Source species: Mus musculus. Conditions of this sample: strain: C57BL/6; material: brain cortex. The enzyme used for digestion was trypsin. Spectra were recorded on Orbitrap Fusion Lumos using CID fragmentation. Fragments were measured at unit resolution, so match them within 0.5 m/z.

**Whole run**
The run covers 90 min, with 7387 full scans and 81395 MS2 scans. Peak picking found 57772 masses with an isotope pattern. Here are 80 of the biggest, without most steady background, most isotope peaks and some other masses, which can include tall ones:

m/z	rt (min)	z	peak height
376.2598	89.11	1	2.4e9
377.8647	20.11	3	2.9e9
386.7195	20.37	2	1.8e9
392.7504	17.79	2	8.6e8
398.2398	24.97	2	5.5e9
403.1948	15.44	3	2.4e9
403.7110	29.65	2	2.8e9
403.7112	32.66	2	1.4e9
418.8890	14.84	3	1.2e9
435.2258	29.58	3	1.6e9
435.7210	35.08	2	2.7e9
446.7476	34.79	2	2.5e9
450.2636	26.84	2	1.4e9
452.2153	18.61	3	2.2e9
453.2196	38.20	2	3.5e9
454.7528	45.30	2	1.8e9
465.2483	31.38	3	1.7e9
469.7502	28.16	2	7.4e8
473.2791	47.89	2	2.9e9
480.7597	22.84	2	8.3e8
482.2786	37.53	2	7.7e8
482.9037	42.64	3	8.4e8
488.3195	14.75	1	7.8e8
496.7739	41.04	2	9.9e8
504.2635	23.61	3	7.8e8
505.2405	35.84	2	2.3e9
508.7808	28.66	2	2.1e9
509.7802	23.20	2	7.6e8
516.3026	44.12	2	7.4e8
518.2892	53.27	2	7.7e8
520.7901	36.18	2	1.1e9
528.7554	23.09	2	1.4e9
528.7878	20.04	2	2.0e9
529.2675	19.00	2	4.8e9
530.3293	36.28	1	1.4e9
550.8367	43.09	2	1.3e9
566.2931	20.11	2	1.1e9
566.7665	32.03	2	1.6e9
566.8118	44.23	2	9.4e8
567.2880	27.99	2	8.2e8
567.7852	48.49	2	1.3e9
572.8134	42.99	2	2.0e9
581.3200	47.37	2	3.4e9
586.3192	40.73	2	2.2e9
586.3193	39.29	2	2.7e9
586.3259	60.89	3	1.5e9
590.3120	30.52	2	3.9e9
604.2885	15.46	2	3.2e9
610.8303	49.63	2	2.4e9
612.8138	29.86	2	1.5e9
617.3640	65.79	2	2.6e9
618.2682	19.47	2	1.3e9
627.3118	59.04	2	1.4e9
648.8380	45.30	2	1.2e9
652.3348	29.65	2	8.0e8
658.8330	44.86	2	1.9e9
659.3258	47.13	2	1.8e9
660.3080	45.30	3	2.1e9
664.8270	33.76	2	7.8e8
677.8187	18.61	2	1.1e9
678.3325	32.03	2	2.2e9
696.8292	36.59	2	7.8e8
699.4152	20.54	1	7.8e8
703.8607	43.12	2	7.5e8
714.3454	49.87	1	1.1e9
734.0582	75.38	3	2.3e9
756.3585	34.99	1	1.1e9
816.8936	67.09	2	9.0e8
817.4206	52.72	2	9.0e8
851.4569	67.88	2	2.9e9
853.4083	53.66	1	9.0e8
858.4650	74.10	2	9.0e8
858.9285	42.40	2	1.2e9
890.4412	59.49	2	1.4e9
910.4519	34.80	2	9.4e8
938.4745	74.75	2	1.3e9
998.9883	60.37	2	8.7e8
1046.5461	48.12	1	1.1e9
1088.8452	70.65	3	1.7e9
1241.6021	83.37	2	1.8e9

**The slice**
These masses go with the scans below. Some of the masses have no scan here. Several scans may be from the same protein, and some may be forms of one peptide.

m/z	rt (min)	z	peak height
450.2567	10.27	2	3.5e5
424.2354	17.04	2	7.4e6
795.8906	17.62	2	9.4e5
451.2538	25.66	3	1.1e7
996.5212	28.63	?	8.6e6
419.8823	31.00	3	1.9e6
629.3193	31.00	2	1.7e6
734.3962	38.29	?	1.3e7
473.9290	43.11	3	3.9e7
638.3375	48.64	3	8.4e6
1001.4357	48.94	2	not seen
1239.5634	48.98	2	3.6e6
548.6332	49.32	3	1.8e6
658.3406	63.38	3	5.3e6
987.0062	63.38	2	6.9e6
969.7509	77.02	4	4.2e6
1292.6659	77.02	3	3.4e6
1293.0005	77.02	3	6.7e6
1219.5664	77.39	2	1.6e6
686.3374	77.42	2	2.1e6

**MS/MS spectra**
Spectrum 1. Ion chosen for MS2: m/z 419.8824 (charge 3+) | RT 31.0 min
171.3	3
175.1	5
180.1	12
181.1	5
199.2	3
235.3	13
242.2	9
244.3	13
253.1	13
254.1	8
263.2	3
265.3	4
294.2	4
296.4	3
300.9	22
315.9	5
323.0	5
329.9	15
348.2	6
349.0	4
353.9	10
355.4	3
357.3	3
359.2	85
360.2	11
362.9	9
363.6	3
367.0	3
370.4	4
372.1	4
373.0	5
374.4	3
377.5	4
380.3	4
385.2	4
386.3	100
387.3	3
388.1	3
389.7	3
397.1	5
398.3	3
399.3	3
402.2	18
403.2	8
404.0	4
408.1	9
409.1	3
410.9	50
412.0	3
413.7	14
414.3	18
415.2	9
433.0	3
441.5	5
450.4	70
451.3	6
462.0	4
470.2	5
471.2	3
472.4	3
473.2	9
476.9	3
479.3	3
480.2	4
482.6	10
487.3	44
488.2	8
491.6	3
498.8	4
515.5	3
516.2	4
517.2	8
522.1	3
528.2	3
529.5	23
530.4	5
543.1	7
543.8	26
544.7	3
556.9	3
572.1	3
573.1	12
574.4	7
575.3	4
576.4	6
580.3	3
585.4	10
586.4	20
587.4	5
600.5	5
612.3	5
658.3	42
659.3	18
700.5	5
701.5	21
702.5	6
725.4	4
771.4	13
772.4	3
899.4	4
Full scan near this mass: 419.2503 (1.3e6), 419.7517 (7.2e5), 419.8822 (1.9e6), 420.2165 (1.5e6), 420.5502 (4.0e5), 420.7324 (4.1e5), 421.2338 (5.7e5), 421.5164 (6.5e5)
Proposed peptides:
1. RGEWEIQPSR - 99%
From: Casein kinase I isoform gamma-1 (Csnk1g1, Q8BTH8)
Assigned peaks: 175.1 -> y1; 180.1 -> y3^2; 244.3 -> y4^2 or y2-H2O; 300.9 -> y5^2; 329.9 -> b5^2; 359.2 -> y3; 360.2 -> y3 M+1; 386.3 -> b6^2; 414.3 -> precursor-H2O^3; 450.4 -> b7^2; 487.3 -> y4; 488.2 -> y4 M+1; 600.5 -> y5; 658.3 -> b5; 659.3 -> b5 M+1; 771.4 -> b6; 772.4 -> b6 M+1; 899.4 -> b7

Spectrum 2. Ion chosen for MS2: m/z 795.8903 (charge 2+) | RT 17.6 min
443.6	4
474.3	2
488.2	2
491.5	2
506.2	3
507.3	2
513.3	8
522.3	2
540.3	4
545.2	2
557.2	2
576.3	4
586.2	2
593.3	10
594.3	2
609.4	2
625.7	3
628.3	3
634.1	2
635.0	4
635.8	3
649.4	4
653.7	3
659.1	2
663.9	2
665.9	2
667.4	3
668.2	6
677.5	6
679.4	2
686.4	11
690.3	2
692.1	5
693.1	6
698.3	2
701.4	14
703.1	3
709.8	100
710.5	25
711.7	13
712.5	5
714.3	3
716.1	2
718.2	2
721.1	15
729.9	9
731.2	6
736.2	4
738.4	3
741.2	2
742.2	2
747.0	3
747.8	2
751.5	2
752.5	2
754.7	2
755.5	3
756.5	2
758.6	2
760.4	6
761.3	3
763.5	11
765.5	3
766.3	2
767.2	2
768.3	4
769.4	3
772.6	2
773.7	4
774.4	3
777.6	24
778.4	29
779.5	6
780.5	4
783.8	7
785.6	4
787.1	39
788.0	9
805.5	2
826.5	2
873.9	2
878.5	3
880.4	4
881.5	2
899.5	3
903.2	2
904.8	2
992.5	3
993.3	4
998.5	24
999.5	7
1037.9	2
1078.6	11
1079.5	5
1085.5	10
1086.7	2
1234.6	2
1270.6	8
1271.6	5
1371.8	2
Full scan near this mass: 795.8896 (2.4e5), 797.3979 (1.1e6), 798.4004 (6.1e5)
Proposed peptides:
1. TAPSRPTSTVSGQTSN - 99%
From: Ensconsin (Map7, O88735)
Assigned peaks: 506.2 -> y5; 513.3 -> b5; 576.3 -> y6-NH3; 593.3 -> y6 or b6-NH3; 686.4 -> b14^2; 709.8 -> y14^2; 729.9 -> b15^2; 787.1 -> precursor-H2O^2; 880.4 -> y9; 899.5 -> b9; 998.5 -> b10; 999.5 -> b10 M+1; 1078.6 -> y11; 1079.5 -> y11 M+1; 1085.5 -> b11; 1086.7 -> b11 M+1; 1270.6 -> b13; 1271.6 -> b13 M+1; 1371.8 -> b14

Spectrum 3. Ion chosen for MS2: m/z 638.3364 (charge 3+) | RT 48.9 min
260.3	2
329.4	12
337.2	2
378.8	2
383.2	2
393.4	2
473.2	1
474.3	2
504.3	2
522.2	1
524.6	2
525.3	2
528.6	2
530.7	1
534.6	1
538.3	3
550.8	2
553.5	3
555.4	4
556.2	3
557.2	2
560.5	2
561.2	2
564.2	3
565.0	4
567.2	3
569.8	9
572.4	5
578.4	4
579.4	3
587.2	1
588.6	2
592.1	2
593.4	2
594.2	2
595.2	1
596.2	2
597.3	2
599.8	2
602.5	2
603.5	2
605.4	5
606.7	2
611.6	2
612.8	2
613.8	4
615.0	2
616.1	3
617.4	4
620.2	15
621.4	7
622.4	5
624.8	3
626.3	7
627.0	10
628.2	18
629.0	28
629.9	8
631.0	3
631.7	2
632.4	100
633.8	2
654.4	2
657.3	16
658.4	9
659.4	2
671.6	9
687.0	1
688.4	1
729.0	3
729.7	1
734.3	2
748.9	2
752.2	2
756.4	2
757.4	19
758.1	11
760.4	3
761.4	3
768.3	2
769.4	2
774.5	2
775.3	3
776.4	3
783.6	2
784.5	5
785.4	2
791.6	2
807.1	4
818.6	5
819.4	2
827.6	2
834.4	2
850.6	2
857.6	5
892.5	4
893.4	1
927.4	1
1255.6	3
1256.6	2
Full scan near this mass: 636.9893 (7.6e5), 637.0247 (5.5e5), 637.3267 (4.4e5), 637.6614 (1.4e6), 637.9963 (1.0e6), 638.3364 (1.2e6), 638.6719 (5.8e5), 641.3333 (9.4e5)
Proposed peptides:
1. QATVGDVN(deam)TDRPGLLDLK - 35%
From: Acyl-CoA-binding protein (Dbi, P31786), if the peptide is right
Assigned peaks: 572.4 -> b6; 628.2 -> b12^2; 632.4 -> precursor-H2O^3; 671.6 -> y12^2 or b7; 729.0 -> y13^2; 757.4 -> y14^2; 807.1 -> y15^2; 827.6 -> b16^2; 857.6 -> y16^2; 1255.6 -> b12; 1256.6 -> b12 M+1

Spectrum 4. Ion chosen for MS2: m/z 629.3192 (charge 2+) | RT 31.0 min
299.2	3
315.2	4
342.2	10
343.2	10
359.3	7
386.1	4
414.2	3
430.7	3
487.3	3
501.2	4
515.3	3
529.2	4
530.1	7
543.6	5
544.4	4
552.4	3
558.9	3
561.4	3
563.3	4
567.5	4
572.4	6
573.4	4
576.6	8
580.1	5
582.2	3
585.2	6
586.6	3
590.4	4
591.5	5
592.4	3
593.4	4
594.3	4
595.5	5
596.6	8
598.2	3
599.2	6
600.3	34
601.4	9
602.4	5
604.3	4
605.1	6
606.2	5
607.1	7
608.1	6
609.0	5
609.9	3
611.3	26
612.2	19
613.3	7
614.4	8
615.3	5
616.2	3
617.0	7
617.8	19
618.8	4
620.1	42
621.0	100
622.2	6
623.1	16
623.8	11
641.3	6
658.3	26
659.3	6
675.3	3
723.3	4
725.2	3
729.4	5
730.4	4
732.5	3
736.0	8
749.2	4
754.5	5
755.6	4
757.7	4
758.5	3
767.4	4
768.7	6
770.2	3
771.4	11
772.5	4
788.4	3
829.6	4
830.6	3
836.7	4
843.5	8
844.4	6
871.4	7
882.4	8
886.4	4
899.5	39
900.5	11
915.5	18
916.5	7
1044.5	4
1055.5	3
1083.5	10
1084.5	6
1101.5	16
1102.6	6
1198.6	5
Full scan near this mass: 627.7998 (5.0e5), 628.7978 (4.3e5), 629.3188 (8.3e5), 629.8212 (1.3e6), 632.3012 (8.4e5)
Same neutral mass as scan 1, at another charge and at about the same time. The peaks in common include that scan's b5, b6, b7, y3, y4 and y5.
Proposed peptides:
1. RGEWEIQPSR - 99%
From: Casein kinase I isoform gamma-1 (Csnk1g1, Q8BTH8)
Assigned peaks: 315.2 -> a3; 342.2 -> y3-NH3; 343.2 -> b3; 359.3 -> y3; 487.3 -> y4; 501.2 -> a4; 529.2 -> b4; 600.3 -> y5; 601.4 -> y5 M+1; 620.1 -> precursor-H2O^2; 641.3 -> b5-NH3; 658.3 -> b5; 659.3 -> b5 M+1; 729.4 -> y6; 771.4 -> b6; 772.5 -> b6 M+1; 882.4 -> b7-NH3; 899.5 -> b7; 900.5 -> b7 M+1; 915.5 -> y7; 916.5 -> y7 M+1; 1044.5 -> y8; 1083.5 -> b9; 1101.5 -> y9; 1102.6 -> y9 M+1

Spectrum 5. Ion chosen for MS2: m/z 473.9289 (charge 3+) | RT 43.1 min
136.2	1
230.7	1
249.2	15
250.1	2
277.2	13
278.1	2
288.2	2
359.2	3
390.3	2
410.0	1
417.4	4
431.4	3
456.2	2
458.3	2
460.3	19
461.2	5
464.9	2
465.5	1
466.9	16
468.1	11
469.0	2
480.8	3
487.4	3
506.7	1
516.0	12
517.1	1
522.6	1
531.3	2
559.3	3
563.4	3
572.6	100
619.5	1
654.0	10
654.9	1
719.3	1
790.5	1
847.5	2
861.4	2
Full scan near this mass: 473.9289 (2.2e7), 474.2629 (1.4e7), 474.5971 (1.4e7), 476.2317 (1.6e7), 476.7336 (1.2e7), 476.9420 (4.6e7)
Proposed peptides:
1. LYLGHNYVTAIR - 99%
From: Serotransferrin (Tf, Q921I1)
Assigned peaks: 249.2 -> a2; 277.2 -> b2; 359.2 -> y3; 431.4 -> b7^2; 460.3 -> y4; 461.2 -> y4 M+1; 480.8 -> b8^2; 487.4 -> y8^2; 516.0 -> y9^2; 559.3 -> y5; 563.4 -> y10-H2O^2; 572.6 -> y10^2; 654.0 -> y11^2; 861.4 -> b7

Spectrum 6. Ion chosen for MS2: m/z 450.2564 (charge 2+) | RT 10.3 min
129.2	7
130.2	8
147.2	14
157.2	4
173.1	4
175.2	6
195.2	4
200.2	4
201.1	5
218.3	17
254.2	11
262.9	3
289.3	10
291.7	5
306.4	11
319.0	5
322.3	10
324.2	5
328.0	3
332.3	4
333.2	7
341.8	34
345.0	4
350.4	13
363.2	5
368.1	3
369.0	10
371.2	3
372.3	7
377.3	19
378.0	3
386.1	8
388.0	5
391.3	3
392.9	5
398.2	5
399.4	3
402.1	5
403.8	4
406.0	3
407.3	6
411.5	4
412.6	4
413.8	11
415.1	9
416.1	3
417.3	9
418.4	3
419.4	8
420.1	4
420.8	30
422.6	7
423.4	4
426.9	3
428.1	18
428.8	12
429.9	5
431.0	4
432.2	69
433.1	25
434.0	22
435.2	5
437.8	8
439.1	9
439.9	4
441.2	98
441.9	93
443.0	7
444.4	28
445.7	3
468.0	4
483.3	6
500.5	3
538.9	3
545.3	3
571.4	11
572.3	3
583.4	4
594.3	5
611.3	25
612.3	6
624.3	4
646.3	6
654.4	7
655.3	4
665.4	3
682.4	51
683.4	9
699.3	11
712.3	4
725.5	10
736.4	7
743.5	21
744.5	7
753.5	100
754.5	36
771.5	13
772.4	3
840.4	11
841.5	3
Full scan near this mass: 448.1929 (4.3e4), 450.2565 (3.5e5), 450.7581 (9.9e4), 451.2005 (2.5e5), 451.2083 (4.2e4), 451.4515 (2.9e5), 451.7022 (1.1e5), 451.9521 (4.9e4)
Proposed peptides:
1. RPTQQAAK - 99%
From: KICSTOR complex protein SZT2 (Szt2, A2A9C3)
Assigned peaks: 147.2 -> y1; 200.2 -> y2-H2O; 201.1 -> y2-NH3; 218.3 -> y2; 254.2 -> b2; 289.3 -> y3; 306.4 -> b5^2; 341.8 -> b6^2; 377.3 -> b7^2; 417.3 -> y4; 418.4 -> y4 M+1; 441.2 -> precursor-H2O^2; 483.3 -> b4; 545.3 -> y5; 594.3 -> b5-NH3; 611.3 -> b5; 612.3 -> b5 M+1; 665.4 -> b6-NH3; 682.4 -> b6; 683.4 -> b6 M+1; 725.5 -> y7-H2O or a7; 736.4 -> b7-NH3; 743.5 -> y7; 744.5 -> y7 M+1; 753.5 -> b7; 754.5 -> b7 M+1

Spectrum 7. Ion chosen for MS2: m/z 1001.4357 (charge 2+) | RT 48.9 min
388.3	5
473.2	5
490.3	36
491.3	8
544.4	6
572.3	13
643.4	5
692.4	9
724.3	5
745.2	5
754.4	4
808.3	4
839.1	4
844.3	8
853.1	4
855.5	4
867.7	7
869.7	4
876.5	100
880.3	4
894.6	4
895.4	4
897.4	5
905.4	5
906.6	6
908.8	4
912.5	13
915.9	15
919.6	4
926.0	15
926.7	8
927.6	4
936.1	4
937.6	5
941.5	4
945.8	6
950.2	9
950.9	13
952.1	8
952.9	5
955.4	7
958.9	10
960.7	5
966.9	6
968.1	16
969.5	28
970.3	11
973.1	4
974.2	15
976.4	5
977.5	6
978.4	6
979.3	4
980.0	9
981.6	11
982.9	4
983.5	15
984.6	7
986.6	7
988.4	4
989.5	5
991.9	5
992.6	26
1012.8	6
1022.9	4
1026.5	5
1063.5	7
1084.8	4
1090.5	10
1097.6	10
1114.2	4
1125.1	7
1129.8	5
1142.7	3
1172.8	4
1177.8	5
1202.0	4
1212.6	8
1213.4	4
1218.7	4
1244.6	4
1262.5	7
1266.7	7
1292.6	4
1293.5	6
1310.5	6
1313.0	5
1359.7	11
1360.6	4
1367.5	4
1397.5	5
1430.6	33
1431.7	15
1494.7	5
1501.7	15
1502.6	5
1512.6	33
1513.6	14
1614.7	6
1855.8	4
Proposed peptides:
1. C(triox)VHLAAM(ox)DANGYSDPFVK - 90%
From: Rabphilin-3A (Rph3a, P47708)
Assigned peaks: 388.3 -> b3; 490.3 -> y4; 491.3 -> y4 M+1; 572.3 -> b5; 643.4 -> b6; 692.4 -> y6; 855.5 -> y7; 876.5 -> y16^2; 905.4 -> b8; 912.5 -> y8; 926.0 -> y17^2; 976.4 -> b9; 992.6 -> precursor-H2O^2; 1026.5 -> y9; 1090.5 -> b10; 1097.6 -> y10; 1212.6 -> y11; 1213.4 -> y11 M+1; 1292.6 -> b12-H2O; 1293.5 -> b12-NH3; 1310.5 -> b12; 1359.7 -> y12; 1360.6 -> y12 M+1; 1397.5 -> b13; 1430.6 -> y13; 1431.7 -> y13 M+1; 1494.7 -> b14-H2O; 1501.7 -> y14; 1502.6 -> y14 M+1; 1512.6 -> b14; 1513.6 -> b14 M+1; 1614.7 -> y15; 1855.8 -> b17

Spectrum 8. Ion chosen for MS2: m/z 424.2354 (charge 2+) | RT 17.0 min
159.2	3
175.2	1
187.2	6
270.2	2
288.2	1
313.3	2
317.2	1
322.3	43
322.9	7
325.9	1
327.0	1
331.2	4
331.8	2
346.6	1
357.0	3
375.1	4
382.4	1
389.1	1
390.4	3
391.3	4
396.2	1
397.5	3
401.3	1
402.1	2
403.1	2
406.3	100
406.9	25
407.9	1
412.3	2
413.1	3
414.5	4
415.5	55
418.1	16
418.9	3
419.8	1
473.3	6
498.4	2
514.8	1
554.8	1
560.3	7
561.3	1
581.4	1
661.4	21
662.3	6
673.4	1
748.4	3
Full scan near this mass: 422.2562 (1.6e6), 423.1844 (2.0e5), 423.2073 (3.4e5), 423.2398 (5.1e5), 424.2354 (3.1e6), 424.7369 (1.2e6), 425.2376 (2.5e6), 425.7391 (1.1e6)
Proposed peptides:
1. VSTSGQIR - 99%
From: Diacylglycerol kinase delta (Dgkd, E9PUQ8)
Assigned peaks: 159.2 -> a2; 187.2 -> b2; 322.3 -> y6-H2O^2; 331.2 -> y6^2; 415.5 -> precursor-H2O^2; 473.3 -> y4; 661.4 -> y6; 662.3 -> y6 M+1; 748.4 -> y7

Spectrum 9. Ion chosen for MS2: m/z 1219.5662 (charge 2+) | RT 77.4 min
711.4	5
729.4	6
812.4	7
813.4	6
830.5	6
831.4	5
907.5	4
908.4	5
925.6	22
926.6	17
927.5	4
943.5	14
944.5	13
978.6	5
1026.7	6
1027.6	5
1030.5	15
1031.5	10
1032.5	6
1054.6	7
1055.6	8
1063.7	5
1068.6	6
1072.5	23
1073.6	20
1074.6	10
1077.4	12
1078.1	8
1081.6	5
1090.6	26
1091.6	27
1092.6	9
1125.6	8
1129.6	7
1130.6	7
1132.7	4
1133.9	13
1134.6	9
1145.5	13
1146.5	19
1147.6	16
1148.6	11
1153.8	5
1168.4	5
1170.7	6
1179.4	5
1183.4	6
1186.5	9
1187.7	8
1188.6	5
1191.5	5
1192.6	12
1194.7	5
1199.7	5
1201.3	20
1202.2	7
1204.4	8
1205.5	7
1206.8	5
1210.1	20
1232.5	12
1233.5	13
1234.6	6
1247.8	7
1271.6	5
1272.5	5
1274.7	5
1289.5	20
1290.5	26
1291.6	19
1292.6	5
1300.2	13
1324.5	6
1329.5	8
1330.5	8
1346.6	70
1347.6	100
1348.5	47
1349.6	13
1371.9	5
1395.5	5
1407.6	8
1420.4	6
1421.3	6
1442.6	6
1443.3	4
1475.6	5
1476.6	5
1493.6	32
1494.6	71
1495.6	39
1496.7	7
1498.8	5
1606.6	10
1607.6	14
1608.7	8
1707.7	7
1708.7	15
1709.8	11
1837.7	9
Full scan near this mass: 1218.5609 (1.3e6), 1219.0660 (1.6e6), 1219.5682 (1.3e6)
Proposed peptides:
1. AVLTSQETLFGGSDCTGNFCLFK - 99%
From: Serotransferrin (Tf, Q921I1)
Assigned peaks: 711.4 -> b7-H2O; 729.4 -> b7; 812.4 -> b8-H2O; 830.5 -> b8; 925.6 -> b9-H2O; 943.5 -> b9; 1072.5 -> b10-H2O; 1078.1 -> y20^2; 1090.6 -> b10; 1129.6 -> b11-H2O; 1130.6 -> b11-NH3; 1134.6 -> y21^2; 1186.5 -> b12-H2O; 1348.5 -> y13; 1349.6 -> y13 M+1; 1495.6 -> y14; 1496.7 -> y14 M+1; 1709.8 -> y16

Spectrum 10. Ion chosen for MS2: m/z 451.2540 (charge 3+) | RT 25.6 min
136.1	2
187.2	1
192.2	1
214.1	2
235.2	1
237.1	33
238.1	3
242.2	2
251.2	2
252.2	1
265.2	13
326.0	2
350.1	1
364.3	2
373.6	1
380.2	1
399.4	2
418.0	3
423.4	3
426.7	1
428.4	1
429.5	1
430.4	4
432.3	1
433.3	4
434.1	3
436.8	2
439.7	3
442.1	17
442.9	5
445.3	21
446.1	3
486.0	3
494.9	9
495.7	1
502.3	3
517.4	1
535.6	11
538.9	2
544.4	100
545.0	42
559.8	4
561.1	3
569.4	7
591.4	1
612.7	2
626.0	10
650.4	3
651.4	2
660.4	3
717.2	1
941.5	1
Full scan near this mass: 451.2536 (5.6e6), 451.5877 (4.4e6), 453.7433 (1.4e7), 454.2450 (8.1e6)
Proposed peptides:
1. TYVEKVDELKK - 99%
From: Acyl-CoA-binding protein (Dbi, P31786)
Assigned peaks: 237.1 -> a2; 265.2 -> b2; 430.4 -> y7^2; 445.3 -> precursor-H2O^3; 486.0 -> y8-H2O^2; 494.9 -> y8^2; 535.6 -> y9-H2O^2; 544.4 -> y9^2; 626.0 -> y10^2

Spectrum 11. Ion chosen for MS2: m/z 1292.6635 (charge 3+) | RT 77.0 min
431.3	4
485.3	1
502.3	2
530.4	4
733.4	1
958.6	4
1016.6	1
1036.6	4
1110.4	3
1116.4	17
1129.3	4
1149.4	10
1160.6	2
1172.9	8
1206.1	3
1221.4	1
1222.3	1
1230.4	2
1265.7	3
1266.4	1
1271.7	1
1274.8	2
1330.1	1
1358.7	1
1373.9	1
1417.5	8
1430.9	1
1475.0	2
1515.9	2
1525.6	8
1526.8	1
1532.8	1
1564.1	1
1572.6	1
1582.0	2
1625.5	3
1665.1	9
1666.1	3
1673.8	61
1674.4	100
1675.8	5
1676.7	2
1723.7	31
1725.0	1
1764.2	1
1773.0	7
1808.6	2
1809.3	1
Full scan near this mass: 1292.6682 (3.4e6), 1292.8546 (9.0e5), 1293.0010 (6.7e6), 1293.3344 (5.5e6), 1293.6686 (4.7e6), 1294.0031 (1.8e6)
Proposed peptides:
1. FLAVVPSLTDSSESVSGQRPNTSVEQGSGLLSTLVGEK - 99%
From: WD repeat and FYVE domain-containing protein 3 (Wdfy3, Q6VNB8)
Assigned peaks: 431.3 -> b4; 530.4 -> b5; 958.6 -> y19^2; 1036.6 -> y20^2; 1116.4 -> y33^3; 1129.3 -> y22^2; 1149.4 -> y34^3; 1172.9 -> y23^2; 1206.1 -> y36^3; 1265.7 -> y25^2; 1417.5 -> y14 or y28^2; 1475.0 -> y29^2; 1525.6 -> y30^2; 1625.5 -> y32^2; 1665.1 -> y33-H2O^2; 1673.8 -> y33^2; 1723.7 -> y34^2; 1808.6 -> y36^2

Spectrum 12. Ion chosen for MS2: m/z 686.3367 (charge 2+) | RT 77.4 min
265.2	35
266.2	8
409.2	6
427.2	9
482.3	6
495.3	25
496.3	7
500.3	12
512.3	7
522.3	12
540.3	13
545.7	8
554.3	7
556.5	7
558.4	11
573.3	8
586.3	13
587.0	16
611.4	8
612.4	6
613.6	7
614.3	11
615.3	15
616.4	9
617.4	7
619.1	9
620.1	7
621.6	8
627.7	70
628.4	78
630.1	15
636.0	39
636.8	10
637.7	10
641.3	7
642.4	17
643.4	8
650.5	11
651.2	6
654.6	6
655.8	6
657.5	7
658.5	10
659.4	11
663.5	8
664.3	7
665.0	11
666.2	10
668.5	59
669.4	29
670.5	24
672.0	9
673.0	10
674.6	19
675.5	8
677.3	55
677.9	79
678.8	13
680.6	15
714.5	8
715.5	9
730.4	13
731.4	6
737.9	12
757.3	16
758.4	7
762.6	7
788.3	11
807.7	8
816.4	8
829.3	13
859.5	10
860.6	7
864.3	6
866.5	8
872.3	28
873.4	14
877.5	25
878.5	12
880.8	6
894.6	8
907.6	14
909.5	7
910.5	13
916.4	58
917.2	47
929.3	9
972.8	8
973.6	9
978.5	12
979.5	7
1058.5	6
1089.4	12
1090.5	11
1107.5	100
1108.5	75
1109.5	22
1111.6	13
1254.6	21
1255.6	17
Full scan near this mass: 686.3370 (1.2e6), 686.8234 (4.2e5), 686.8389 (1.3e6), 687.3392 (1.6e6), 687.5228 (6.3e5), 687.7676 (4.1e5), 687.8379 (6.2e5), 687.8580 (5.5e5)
Proposed peptides:
1. LISSVDDFTEFV - 99%
From: Tuberin (Tsc2, Q61037)
Assigned peaks: 265.2 -> y2; 482.3 -> b5-H2O; 495.3 -> y4; 496.3 -> y4 M+1; 500.3 -> b5; 615.3 -> b6; 642.4 -> y5; 643.4 -> y5 M+1; 677.3 -> precursor-H2O^2; 730.4 -> b7; 731.4 -> b7 M+1; 757.3 -> y6; 758.4 -> y6 M+1; 859.5 -> b8-H2O; 860.6 -> b8-H2O M+1; 872.3 -> y7; 873.4 -> y7 M+1; 877.5 -> b8; 878.5 -> b8 M+1; 978.5 -> b9; 979.5 -> b9 M+1; 1058.5 -> y9; 1107.5 -> b10; 1108.5 -> b10 M+1; 1254.6 -> b11; 1255.6 -> b11 M+1

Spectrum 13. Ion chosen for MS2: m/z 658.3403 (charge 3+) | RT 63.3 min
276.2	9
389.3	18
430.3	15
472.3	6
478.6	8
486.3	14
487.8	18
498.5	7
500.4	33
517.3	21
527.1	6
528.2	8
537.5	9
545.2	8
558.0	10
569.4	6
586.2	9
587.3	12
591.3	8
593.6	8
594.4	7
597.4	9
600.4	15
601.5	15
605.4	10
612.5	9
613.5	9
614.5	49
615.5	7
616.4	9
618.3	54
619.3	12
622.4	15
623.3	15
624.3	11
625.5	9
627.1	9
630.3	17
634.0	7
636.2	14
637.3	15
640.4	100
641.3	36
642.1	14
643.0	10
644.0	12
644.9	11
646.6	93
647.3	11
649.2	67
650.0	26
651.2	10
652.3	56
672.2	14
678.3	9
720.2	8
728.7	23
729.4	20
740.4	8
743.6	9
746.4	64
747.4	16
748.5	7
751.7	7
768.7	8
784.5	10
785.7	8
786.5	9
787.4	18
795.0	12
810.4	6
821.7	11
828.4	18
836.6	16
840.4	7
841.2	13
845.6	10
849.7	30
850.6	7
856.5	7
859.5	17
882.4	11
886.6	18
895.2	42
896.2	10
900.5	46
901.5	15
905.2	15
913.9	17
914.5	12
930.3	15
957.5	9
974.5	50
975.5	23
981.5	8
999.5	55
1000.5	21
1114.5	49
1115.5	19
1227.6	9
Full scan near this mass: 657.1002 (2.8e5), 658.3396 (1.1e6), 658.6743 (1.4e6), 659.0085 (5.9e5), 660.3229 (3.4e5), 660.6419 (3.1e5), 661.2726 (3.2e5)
Proposed peptides:
1. GPETSSLDLVDIQTQLEK - 99%
From: PEX5-related protein (Pex5l, D3YYH0)
Assigned peaks: 276.2 -> y2; 389.3 -> y3; 472.3 -> b5; 487.8 -> y8^2; 500.4 -> b10^2; 517.3 -> y4; 537.5 -> y9^2; 558.0 -> b11^2; 605.4 -> b12-H2O^2; 614.5 -> b12^2; 618.3 -> y5; 619.3 -> y5 M+1; 652.3 -> precursor-H2O^3; 672.2 -> b7; 678.3 -> b13^2; 729.4 -> y6-NH3 or b14^2; 746.4 -> y6; 747.4 -> y6 M+1; 751.7 -> y13^2; 787.4 -> b8; 795.0 -> y14^2; 840.4 -> b16-H2O^2; 845.6 -> y15^2; 849.7 -> b16^2; 859.5 -> y7; 882.4 -> b9-H2O; 900.5 -> b9; 901.5 -> b9 M+1; 913.9 -> b17^2; 957.5 -> y8-NH3; 974.5 -> y8; 975.5 -> y8 M+1; 981.5 -> b10-H2O; 999.5 -> b10; 1000.5 -> b10 M+1; 1114.5 -> b11; 1115.5 -> b11 M+1; 1227.6 -> b12

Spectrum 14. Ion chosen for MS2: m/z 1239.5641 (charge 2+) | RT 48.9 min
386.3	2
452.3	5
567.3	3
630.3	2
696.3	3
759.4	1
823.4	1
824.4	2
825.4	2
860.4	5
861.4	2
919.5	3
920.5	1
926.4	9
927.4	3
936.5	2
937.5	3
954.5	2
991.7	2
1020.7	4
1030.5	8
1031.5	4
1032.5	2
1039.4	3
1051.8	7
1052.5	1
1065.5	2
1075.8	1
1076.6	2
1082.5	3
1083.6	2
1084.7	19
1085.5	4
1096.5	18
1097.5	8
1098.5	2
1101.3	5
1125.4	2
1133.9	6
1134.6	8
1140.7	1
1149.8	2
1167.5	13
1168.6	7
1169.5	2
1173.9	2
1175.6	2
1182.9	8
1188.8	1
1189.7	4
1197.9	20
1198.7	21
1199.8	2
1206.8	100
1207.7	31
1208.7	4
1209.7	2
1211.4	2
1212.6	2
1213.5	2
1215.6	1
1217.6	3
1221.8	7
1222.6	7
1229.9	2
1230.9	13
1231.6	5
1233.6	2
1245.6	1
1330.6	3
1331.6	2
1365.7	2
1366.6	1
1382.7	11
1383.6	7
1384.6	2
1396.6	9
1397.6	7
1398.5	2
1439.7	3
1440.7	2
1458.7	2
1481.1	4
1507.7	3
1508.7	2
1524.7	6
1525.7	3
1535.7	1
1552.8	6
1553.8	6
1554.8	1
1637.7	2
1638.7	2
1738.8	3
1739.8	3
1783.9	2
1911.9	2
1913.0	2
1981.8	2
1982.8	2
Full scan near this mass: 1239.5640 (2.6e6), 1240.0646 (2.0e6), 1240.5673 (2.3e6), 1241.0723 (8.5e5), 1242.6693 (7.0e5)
Proposed peptides:
1. NPVWNETLQYHGITEEDM(ox)QR selected as M+2 - 90%
From: Rabphilin-3A (Rph3a, P47708)
Assigned peaks: 926.4 -> a8; 937.5 -> b8-NH3; 1065.5 -> b9-NH3; 1082.5 -> b9; 1083.6 -> b9 M+1; 1217.6 -> a10; 1231.6 -> y10; 1382.7 -> b11; 1383.6 -> b11 M+1; 1439.7 -> b12; 1440.7 -> b12 M+1; 1524.7 -> a13; 1552.8 -> b13; 1553.8 -> b13 M+1; 1911.9 -> b16; 1913.0 -> b16 M+1

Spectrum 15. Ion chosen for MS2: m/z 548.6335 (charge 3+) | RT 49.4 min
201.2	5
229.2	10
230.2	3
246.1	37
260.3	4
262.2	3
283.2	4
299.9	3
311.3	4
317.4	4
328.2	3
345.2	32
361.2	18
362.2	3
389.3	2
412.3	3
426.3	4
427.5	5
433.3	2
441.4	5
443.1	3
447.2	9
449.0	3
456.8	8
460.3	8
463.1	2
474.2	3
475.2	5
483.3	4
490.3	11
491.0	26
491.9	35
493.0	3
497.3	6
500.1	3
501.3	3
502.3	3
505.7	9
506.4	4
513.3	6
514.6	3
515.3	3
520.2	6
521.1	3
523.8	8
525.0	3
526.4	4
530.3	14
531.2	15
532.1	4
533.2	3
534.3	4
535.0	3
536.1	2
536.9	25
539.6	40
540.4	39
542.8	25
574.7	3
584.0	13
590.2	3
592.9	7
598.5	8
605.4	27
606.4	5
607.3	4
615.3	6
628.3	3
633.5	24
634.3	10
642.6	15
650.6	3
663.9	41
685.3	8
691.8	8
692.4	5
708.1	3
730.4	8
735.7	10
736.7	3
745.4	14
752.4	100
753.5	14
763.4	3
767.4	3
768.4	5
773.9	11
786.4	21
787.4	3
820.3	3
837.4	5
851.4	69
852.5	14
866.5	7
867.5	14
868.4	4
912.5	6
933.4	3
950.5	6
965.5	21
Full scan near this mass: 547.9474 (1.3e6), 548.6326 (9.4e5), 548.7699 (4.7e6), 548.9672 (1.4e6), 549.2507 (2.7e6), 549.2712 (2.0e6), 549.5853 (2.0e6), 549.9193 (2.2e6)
Proposed peptides:
1. RLQLSPWESSVVSR - 98%
From: Ensconsin (Map7, O88735)
Assigned peaks: 262.2 -> y2; 361.2 -> y3; 362.2 -> y3 M+1; 460.3 -> y4; 505.7 -> b8^2; 530.3 -> y5-NH3; 542.8 -> precursor-H2O^3; 584.0 -> b10-H2O^2; 598.5 -> b5; 633.5 -> b11-H2O^2; 642.6 -> b11^2; 763.4 -> y7

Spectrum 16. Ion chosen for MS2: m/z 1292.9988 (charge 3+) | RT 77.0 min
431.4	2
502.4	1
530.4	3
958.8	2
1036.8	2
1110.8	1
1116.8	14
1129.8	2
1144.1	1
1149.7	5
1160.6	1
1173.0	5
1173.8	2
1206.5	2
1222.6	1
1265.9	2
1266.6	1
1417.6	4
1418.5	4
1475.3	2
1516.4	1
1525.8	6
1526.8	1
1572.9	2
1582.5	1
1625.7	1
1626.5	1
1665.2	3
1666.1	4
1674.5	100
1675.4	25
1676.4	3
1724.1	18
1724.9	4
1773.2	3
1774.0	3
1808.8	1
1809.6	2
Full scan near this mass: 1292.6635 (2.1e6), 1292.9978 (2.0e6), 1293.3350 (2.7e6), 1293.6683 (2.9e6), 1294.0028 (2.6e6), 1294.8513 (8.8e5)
Relative to scan 11, the neutral mass is about 1.01 Da heavier. Shared peaks include scan 11's b5, y23^2, y29^2, y30^2, y33^3, y34^2, y34^3 and y36^3.
Proposed peptides:
1. FLAVVPSLTDSSESVSGQRPNTSVEQ(deam)GSGLLSTLVGEK - 50%
2. FLAVVPSLTDSSESVSGQRPN(deam)TSVEQGSGLLSTLVGEK - 35%
3. FLAVVPSLTDSSESVSGQ(deam)RPNTSVEQGSGLLSTLVGEK - 10%
These differ only in where the modification sits.
From: WD repeat and FYVE domain-containing protein 3 (Wdfy3, Q6VNB8)
Assigned peaks for the leading candidate: 530.4 -> b5; 1116.8 -> y33^3; 1129.8 -> y22^2; 1149.7 -> y34^3; 1160.6 -> y12; 1173.0 -> y23^2; 1206.5 -> y36^3; 1417.6 -> y28^2; 1418.5 -> y14; 1475.3 -> y29^2; 1525.8 -> y30^2; 1665.2 -> y33-H2O^2; 1674.5 -> y33^2; 1724.1 -> y34^2

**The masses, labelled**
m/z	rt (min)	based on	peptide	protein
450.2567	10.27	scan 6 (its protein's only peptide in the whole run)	RPTQQAAK	Szt2 (rests on one peptide)
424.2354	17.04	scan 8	VSTSGQIR	Dgkd
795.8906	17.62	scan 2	TAPSRPTSTVSGQTSN	Map7
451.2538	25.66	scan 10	TYVEKVDELKK	Dbi
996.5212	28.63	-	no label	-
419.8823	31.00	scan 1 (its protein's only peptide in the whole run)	RGEWEIQPSR	Csnk1g1 (rests on one peptide)
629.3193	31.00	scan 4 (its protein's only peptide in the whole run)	RGEWEIQPSR	Csnk1g1 (rests on one peptide)
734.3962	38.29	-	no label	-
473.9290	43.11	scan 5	LYLGHNYVTAIR	Tf
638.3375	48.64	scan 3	QATVGDVN(deam)TDRPGLLDLK (only a guess)	Dbi, if the peptide is right
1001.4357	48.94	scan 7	C(triox)VHLAAM(ox)DANGYSDPFVK	Rph3a
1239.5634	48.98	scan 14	NPVWNETLQYHGITEEDM(ox)QR selected as M+2	Rph3a
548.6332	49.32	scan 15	RLQLSPWESSVVSR	Map7
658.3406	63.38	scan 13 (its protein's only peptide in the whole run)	GPETSSLDLVDIQTQLEK	Pex5l (rests on one peptide)
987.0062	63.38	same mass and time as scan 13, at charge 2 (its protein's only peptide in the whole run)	GPETSSLDLVDIQTQLEK	Pex5l (rests on one peptide)
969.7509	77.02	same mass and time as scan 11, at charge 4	FLAVVPSLTDSSESVSGQRPNTSVEQGSGLLSTLVGEK	Wdfy3
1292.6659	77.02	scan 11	FLAVVPSLTDSSESVSGQRPNTSVEQGSGLLSTLVGEK	Wdfy3
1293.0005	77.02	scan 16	FLAVVPSLTDSSESVSGQRPNTSVEQ(deam)GSGLLSTLVGEK (site uncertain)	Wdfy3
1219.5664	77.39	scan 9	AVLTSQETLFGGSDCTGNFCLFK	Tf
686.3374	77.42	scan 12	LISSVDDFTEFV	Tsc2

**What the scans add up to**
- Scans 2 and 15: 2 peptides of Ensconsin (Map7, O88735). These scans cover residues 34-49 and 215-228 of its 730 residues.
- Scans 5 and 9: 2 peptides of Serotransferrin (Tf, Q921I1). These scans cover residues 332-343 and 619-641 of its 697 residues.
- Scans 7 and 14: 2 peptides of Rabphilin-3A (Rph3a, P47708). These scans cover residues 443-462 and 561-578 of its 681 residues.